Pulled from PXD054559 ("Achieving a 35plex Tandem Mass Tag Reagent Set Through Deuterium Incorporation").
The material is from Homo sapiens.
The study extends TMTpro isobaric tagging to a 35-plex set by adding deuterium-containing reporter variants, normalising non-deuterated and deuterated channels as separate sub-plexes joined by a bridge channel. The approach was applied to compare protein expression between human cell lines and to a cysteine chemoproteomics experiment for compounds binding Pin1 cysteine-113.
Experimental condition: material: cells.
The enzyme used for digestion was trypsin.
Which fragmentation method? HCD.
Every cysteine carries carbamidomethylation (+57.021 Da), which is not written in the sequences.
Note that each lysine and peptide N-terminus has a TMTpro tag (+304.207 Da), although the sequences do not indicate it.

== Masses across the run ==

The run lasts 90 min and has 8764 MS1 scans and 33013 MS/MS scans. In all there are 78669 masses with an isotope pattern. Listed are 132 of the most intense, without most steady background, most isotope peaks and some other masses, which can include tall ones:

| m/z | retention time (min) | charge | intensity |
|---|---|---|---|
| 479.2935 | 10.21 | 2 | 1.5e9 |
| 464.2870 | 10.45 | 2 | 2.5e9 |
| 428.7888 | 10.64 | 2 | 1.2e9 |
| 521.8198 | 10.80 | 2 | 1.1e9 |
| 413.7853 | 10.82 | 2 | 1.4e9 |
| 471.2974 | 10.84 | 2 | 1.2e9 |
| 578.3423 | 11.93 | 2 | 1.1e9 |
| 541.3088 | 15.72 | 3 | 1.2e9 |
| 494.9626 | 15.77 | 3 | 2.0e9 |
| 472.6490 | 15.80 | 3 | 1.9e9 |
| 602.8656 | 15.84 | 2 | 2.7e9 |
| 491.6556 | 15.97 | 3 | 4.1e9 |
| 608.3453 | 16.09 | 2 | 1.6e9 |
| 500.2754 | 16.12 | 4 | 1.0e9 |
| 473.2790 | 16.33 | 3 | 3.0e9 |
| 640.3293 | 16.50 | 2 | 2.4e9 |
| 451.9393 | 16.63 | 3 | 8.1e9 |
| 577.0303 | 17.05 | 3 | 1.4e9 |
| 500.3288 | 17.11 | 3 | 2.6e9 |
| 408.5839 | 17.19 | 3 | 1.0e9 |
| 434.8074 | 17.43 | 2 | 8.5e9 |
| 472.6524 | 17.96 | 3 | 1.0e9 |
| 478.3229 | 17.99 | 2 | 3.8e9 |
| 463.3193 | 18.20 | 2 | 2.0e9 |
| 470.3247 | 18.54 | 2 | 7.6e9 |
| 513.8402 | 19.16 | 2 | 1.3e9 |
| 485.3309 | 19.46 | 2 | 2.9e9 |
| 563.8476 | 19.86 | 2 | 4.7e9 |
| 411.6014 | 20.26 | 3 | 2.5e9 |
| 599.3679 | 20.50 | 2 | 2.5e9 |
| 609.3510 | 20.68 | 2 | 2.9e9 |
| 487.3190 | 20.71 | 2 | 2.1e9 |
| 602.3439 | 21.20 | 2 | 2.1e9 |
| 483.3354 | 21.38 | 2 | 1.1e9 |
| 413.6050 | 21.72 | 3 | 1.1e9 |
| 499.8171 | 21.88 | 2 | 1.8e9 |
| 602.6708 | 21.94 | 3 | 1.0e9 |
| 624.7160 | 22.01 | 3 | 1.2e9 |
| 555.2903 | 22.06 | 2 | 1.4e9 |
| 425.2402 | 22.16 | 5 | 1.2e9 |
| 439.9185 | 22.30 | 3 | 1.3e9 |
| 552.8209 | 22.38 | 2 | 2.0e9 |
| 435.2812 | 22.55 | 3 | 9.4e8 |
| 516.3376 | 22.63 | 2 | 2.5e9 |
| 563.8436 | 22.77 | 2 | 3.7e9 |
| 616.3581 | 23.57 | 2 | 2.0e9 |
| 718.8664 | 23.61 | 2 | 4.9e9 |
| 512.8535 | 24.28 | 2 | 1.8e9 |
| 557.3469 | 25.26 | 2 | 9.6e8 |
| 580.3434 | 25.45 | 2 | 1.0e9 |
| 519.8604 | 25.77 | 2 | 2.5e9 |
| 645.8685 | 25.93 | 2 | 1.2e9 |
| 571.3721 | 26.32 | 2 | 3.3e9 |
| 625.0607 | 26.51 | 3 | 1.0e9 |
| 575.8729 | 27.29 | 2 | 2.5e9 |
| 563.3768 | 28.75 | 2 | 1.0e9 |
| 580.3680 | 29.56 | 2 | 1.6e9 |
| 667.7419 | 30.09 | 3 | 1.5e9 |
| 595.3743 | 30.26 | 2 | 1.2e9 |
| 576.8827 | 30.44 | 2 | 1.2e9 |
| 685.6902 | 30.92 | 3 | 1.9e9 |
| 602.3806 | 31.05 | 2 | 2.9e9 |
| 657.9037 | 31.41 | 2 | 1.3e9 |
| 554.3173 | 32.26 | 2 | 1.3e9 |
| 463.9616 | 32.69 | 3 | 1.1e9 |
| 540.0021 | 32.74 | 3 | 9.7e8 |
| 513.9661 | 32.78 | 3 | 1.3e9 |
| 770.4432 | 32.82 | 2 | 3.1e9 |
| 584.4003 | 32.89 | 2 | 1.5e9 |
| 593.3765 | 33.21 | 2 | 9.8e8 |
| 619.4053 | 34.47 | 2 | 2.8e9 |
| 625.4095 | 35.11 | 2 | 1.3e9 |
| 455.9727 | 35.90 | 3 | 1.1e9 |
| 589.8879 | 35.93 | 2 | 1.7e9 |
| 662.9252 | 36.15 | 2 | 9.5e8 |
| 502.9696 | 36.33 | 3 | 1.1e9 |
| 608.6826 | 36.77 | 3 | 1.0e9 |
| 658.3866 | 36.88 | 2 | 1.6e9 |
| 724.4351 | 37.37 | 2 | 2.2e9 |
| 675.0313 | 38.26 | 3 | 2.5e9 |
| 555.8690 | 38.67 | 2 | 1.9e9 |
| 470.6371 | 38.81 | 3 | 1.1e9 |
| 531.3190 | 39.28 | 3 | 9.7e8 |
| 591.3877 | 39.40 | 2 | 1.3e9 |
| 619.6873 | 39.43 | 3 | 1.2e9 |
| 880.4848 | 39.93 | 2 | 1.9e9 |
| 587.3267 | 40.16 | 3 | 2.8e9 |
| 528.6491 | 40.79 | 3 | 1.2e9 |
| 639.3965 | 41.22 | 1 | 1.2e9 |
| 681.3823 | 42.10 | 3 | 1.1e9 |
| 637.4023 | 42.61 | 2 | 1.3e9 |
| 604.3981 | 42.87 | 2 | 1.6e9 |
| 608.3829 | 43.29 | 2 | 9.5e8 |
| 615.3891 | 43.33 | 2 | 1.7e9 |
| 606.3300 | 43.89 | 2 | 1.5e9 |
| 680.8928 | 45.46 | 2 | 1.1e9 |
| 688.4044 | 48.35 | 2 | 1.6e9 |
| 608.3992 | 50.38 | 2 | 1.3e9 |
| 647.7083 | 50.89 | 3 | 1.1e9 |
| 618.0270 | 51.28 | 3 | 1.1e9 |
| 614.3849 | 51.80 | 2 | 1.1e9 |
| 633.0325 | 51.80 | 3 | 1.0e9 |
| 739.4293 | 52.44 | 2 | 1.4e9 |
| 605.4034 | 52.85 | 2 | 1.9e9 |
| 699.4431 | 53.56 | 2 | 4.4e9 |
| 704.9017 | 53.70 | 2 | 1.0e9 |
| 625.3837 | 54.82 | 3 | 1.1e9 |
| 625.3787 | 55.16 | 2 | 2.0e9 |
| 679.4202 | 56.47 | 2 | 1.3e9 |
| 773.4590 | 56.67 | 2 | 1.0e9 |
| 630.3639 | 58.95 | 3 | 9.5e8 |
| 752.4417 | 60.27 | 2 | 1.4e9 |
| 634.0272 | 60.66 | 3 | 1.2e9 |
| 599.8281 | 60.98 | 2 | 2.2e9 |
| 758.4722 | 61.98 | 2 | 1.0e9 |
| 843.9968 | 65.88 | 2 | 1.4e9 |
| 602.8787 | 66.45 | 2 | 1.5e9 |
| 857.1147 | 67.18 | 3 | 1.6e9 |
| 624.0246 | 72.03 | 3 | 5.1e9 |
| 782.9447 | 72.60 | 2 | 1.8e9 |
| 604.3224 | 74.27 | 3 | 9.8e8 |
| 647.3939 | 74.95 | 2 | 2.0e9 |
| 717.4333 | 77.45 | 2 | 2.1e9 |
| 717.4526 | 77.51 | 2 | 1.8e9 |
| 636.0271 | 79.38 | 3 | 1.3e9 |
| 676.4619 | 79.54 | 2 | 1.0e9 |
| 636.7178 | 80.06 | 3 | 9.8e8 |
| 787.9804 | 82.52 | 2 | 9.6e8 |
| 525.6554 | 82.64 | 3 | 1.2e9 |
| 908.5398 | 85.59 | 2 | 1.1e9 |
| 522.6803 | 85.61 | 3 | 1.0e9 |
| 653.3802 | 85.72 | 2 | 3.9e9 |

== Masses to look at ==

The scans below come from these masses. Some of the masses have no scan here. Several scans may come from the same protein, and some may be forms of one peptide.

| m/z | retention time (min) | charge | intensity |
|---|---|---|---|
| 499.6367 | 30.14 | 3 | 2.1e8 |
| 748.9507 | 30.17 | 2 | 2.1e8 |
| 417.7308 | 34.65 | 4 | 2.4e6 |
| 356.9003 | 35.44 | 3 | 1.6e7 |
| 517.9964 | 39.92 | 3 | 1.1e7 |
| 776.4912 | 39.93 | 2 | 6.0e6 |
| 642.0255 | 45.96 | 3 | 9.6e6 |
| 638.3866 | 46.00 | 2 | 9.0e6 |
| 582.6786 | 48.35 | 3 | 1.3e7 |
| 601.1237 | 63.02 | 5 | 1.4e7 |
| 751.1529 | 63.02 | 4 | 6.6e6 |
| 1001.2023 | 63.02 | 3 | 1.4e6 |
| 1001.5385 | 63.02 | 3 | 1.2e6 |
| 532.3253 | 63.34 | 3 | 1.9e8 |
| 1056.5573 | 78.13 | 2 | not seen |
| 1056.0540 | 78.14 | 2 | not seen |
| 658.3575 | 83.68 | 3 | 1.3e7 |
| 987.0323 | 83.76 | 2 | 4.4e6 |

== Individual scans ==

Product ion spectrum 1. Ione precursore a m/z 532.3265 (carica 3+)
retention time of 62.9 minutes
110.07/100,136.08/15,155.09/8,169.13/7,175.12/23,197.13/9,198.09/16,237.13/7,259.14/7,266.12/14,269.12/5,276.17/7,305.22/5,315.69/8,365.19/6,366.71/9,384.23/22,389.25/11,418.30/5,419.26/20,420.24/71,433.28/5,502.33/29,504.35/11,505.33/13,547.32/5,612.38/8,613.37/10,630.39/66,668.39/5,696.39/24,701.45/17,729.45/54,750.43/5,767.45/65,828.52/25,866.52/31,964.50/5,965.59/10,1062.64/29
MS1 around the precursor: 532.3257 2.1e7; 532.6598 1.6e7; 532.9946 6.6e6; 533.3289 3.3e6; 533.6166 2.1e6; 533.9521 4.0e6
Fragment assignments:
Imm-H 110.07
int PV-CO 169.13
y1 175.12
int PV 197.13
int VH 237.13
y2-NH3 259.14
int HQ 266.12
y2 276.17
cleaved tag 305.22
int VHQ 365.19
y6(2+) 384.23
y3 389.25
b1 420.24
y4 502.33
a2 505.33
b7(2+) 547.32
y5-H2O 612.38
y5-NH3 613.37
a4 701.45
b4 729.45
y6-NH3 750.43
y6 767.45
b5 828.52
y7 866.52
y9 1062.64
Peptide matches: {"DIPVVHQLLTR": 0.99}
Source protein: Glycylpeptide N-tetradecanoyltransferase 1 (NMT1, P30419)

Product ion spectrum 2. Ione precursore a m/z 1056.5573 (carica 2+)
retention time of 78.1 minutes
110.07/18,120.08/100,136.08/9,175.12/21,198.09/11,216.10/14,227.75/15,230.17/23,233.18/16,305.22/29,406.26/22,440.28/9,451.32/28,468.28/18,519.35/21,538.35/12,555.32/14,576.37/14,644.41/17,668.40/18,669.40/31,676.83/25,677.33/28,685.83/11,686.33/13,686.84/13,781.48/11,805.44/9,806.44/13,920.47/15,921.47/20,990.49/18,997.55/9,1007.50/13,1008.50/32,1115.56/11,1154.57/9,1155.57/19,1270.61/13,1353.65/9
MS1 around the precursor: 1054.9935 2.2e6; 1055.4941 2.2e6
Fragment assignments:
Imm-Y 136.08
cleaved tag 305.22
a1 440.28
y1 451.32
b1 468.28
y2 538.35
b2 555.32
b3 668.40
y3 669.40
b4 781.48
b6 997.55
Peptide matches: {"YSLLTDGSWDMSK with an M+1 precursor": 0.99}
Source protein: 3'-5' exoribonuclease 1 (ERI1, Q8IV48)

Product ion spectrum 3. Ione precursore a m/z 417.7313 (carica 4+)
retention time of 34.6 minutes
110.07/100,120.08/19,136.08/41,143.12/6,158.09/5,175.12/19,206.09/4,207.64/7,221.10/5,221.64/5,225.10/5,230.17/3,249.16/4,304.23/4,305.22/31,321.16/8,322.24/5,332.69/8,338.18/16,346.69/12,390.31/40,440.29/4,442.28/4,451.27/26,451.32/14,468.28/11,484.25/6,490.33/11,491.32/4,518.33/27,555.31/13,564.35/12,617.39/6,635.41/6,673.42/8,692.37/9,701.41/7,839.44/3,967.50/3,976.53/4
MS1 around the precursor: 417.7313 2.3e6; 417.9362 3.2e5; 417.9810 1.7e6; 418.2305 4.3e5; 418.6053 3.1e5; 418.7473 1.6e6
Fragment assignments:
Imm-H 110.07
Imm-F 120.08
Imm-Y 136.08
y1-NH3 158.09
y1 175.12
int SH 225.10
cleaved tag 305.22
y2-NH3 321.16
y2 338.18
b3(2+) 346.69
a1 440.29
y3 451.27
b1 468.28
b5(2+) 484.25
b2 555.31
y4 564.35
b3 692.37
y5 701.41
b4 839.44
b5 967.50
y7 976.53
Peptide matches: {"YSHFQHLLYR": 0.99}
Source protein: BLOC-2 complex member HPS3 (HPS3, Q969F9)

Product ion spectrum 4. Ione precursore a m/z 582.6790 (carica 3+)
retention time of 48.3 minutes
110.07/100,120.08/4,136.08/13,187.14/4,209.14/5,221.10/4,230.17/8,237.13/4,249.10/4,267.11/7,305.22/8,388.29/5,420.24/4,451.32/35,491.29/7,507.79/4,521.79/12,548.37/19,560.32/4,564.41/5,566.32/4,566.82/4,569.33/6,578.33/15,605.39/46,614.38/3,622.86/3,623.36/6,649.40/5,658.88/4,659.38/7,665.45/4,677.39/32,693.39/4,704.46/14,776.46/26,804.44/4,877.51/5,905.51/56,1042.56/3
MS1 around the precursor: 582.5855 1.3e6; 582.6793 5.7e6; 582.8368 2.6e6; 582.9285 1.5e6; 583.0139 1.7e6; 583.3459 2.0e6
Fragment assignments:
Imm-H 110.07
int HV-CO 209.14
int HV 237.13
int EH-H2O 249.10
int EH 267.11
cleaved tag 305.22
y1 451.32
b1 491.29
b6(2+) 521.79
y2 548.37
b2-H2O 560.32
b2 578.33
y3 605.39
a3 649.40
b3-H2O 659.38
b3 677.39
y4 704.46
b4 776.46
a5 877.51
b5 905.51
b6 1042.56
Peptide matches: {"WSVVEHVGPK": 0.99}
Source protein: Zinc finger protein 318 (ZNF318, Q5VUA4)

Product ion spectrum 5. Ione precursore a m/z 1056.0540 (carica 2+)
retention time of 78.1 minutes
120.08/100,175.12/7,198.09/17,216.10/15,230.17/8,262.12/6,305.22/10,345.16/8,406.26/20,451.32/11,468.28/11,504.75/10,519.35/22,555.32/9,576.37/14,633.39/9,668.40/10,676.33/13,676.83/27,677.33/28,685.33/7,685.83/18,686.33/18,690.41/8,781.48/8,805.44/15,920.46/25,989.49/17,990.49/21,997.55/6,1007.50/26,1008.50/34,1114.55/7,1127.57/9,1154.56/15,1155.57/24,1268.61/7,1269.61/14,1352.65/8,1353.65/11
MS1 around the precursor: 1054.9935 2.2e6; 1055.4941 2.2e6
Fragment assignments:
cleaved tag 305.22
y1 451.32
b1 468.28
b2 555.32
b3 668.40
b4 781.48
b6 997.55
y7 1114.55
Peptide matches: {"YSLLTDGSWDMSK": 0.90}
Source protein: 3'-5' exoribonuclease 1 (ERI1, Q8IV48)

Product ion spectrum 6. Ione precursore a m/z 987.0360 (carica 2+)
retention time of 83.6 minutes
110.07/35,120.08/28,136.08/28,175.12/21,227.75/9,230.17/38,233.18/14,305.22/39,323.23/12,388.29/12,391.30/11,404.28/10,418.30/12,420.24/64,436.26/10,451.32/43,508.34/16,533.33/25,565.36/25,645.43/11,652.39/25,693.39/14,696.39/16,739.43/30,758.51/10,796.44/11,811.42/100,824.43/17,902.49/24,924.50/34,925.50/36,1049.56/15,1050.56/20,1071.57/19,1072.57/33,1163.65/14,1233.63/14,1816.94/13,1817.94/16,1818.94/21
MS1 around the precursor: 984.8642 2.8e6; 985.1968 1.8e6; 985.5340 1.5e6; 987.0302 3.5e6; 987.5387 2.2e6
Fragment assignments:
Imm-F 120.08
Imm-Y 136.08
cleaved tag 305.22
b1 420.24
y1 451.32
y2 508.34
b2 533.33
y3 565.36
y4 652.39
b3 696.39
y5 739.43
b4 811.42
y6 902.49
b5 924.50
b5 isotope 925.50
y7 1049.56
b6 1071.57
Peptide matches: {"DLYDIFYSSGGK": 0.99}
Source protein: Zinc finger protein 318 (ZNF318, Q5VUA4)

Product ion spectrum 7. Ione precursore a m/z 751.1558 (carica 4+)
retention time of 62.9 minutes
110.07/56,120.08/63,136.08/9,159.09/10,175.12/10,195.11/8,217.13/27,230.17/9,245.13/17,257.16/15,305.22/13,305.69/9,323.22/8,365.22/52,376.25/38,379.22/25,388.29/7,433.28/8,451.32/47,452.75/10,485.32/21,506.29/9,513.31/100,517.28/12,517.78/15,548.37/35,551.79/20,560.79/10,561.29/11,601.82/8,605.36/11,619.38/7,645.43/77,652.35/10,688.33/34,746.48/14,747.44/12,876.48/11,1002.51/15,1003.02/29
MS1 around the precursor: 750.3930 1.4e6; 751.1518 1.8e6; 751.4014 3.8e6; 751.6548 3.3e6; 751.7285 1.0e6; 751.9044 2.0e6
Fragment assignments:
Imm-H 110.07
Imm-F 120.08
Imm-W 159.09
int PP 195.11
int PF-CO 217.13
int PF 245.13
b2(2+) 257.16
cleaved tag 305.22
b3(2+) 305.69
y3(2+) 323.22
b1 376.25
b4(2+) 379.22
y1 451.32
b5(2+) 452.75
a2 485.32
b2 513.31
b6(2+) 517.28
b6(2+) isotope 517.78
y2 548.37
b7-H2O(2+) 551.79
b7(2+) 560.79
b7(2+) isotope 561.29
y3 645.43
y4 746.48
Peptide matches: {"AHPFFESVTWENLHQQTPPK": 0.99}
Source protein: 3-phosphoinositide-dependent protein kinase 1 (PDPK1, O15530) (or a close relative)

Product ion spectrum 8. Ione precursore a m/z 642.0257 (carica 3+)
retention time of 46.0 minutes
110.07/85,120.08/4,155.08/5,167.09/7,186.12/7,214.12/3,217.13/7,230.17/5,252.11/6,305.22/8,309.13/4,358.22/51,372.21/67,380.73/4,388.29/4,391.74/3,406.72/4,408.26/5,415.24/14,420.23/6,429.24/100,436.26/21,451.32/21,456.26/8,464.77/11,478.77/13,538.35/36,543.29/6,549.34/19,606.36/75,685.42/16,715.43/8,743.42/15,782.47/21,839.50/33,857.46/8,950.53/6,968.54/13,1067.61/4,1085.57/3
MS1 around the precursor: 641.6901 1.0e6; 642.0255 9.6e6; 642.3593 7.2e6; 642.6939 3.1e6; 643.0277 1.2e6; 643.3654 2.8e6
Fragment assignments:
Imm-H 110.07
Imm-F 120.08
int GP 155.08
int NV-CO 186.12
int NV 214.12
int HN 252.11
cleaved tag 305.22
int GHN 309.13
b4(2+) 372.21
y4(2+) 391.74
a1 408.26
b5-H2O(2+) 420.23
b5(2+) 429.24
b1 436.26
y1 451.32
b6(2+) 478.77
y2 538.35
b7(2+) 543.29
b2 549.34
b3 606.36
y3 685.42
a4 715.43
b4 743.42
y4 782.47
y5 839.50
b5 857.46
y6-H2O 950.53
y6 968.54
y7 1067.61
b7 1085.57
Peptide matches: {"MIGHNVEGPFSK": 0.99}
Source protein: BLOC-2 complex member HPS3 (HPS3, Q969F9)

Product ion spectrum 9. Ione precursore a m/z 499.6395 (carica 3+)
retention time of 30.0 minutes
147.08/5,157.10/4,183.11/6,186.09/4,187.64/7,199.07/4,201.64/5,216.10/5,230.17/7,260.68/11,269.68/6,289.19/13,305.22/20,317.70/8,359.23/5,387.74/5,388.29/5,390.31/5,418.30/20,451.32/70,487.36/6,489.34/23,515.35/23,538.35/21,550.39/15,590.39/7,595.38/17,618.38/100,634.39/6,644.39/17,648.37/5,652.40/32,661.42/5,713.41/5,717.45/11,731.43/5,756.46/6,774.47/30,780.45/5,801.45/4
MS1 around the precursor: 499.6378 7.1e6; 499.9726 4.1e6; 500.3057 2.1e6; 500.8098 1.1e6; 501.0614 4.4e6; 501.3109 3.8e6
Fragment assignments:
int VG 157.10
int GAG 186.09
y2-H2O(2+) 260.68
y2(2+) 269.68
y3-H2O(2+) 289.19
cleaved tag 305.22
y4-H2O(2+) 317.70
a1 390.31
b1 418.30
y1 451.32
b2 489.34
y2 538.35
a3 590.39
y3 595.38
b3 618.38
y4-H2O 634.39
y4 652.40
b4 717.45
b5-H2O 756.46
b5 774.47
y6 780.45
Peptide matches: {"IAEVGAGGSK": 0.90}
Source protein: Transcriptional regulator protein Pur-beta (PURB, Q96QR8)

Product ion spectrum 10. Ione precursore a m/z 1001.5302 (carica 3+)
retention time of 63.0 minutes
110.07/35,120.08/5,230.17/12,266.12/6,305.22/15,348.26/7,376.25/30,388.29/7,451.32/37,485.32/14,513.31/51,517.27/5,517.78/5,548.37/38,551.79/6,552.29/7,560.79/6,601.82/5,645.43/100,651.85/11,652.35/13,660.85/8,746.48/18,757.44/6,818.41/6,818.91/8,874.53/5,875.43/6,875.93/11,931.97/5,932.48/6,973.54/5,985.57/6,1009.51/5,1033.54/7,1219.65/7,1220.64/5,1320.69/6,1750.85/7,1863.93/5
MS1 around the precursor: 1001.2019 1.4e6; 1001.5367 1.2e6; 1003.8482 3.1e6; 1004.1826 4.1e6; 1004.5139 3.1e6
Relative to scan 7, the neutral mass is about 0.97 Da heavier. Shared peaks include scan 7's b1, b2, b6(2+), b7(2+), y1, y2, y3 and y4.
Fragment assignments:
Imm-H 110.07
Imm-F 120.08
int HQ 266.12
cleaved tag 305.22
a1 348.26
b1 376.25
y1 451.32
a2 485.32
b2 513.31
b6(2+) 517.27
b6(2+) isotope 517.78
y2 548.37
b7-H2O(2+) 551.79
b7-H2O(2+) isotope 552.29
b7(2+) 560.79
y3 645.43
b9-H2O(2+) 651.85
b9-H2O(2+) isotope 652.35
b9(2+) 660.85
y4 746.48
b4 757.44
b11(2+) 818.41
b11(2+) isotope 818.91
y5 874.53
b12(2+) 875.93
b13(2+) 932.48
y6-NH3 985.57
b6 1033.54
b8 1219.65
b9 1320.69
b12 1750.85
b13 1863.93
Peptide matches: {"AHPFFESVTWEN(+0.98)LHQQTPPK": 0.95}
Source protein: 3-phosphoinositide-dependent protein kinase 1 (PDPK1, O15530) (or a close relative)

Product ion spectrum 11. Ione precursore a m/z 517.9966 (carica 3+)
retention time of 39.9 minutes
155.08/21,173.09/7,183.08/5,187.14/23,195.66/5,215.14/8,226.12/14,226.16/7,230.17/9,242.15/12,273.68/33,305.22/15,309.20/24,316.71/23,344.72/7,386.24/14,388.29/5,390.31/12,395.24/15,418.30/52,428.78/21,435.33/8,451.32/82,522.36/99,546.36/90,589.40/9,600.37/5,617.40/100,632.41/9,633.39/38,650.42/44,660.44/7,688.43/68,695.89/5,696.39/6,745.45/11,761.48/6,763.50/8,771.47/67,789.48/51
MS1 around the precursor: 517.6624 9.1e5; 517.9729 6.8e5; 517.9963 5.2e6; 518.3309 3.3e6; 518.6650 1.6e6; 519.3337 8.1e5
Fragment assignments:
int AT-H2O 155.08
int AT 173.09
int TL-CO 187.14
int TL 215.14
y1(2+) 226.16
int LQ 242.15
cleaved tag 305.22
a1 390.31
b1 418.30
y1 451.32
y2 522.36
b2 546.36
a3 589.40
b3-NH3 600.37
b3 617.40
y3-H2O 632.41
y3-NH3 633.39
y3 650.42
a4 660.44
b4 688.43
a5 761.48
y4 763.50
b5-H2O 771.47
b5 789.48
Peptide matches: {"IQAATLQAK": 0.99}
Source protein: Tetratricopeptide repeat protein 39A (TTC39A, Q5SRH9)

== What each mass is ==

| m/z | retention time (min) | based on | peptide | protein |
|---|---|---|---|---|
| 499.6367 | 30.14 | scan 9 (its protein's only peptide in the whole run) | IAEVGAGGSK | PURB (rests on one peptide) |
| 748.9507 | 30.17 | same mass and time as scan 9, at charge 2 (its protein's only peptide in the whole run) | IAEVGAGGSK | PURB (rests on one peptide) |
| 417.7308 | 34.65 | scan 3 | YSHFQHLLYR | HPS3 |
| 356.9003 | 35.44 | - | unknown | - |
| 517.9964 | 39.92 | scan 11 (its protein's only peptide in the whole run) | IQAATLQAK | TTC39A (rests on one peptide) |
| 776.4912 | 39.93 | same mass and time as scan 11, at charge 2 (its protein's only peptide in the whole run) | IQAATLQAK | TTC39A (rests on one peptide) |
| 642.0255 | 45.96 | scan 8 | MIGHNVEGPFSK | HPS3 |
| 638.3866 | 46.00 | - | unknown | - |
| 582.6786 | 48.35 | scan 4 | WSVVEHVGPK | ZNF318 |
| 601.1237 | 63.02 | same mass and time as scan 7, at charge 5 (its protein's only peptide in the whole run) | AHPFFESVTWENLHQQTPPK | PDPK1 (or a close relative) (rests on one peptide) |
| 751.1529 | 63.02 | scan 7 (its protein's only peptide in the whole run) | AHPFFESVTWENLHQQTPPK | PDPK1 (or a close relative) (rests on one peptide) |
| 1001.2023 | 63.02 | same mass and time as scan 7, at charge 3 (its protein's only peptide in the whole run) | AHPFFESVTWENLHQQTPPK | PDPK1 (or a close relative) (rests on one peptide) |
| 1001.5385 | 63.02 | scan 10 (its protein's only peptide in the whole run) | AHPFFESVTWEN(+0.98)LHQQTPPK | PDPK1 (or a close relative) (rests on one peptide) |
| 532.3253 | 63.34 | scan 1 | DIPVVHQLLTR | NMT1 |
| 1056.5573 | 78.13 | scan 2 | YSLLTDGSWDMSK with an M+1 precursor | ERI1 |
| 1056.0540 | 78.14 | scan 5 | YSLLTDGSWDMSK | ERI1 |
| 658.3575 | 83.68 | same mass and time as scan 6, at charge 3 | DLYDIFYSSGGK | ZNF318 |
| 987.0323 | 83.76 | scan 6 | DLYDIFYSSGGK | ZNF318 |

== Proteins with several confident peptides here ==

- Scans 3 and 8: 2 peptides of BLOC-2 complex member HPS3 (HPS3, Q969F9). These scans cover residues 108-119 and 286-295 of its 1004 residues.
- Scans 4 and 6: 2 peptides of Zinc finger protein 318 (ZNF318, Q5VUA4). These scans cover residues 1567-1578 and 1656-1665 of its 2279 residues.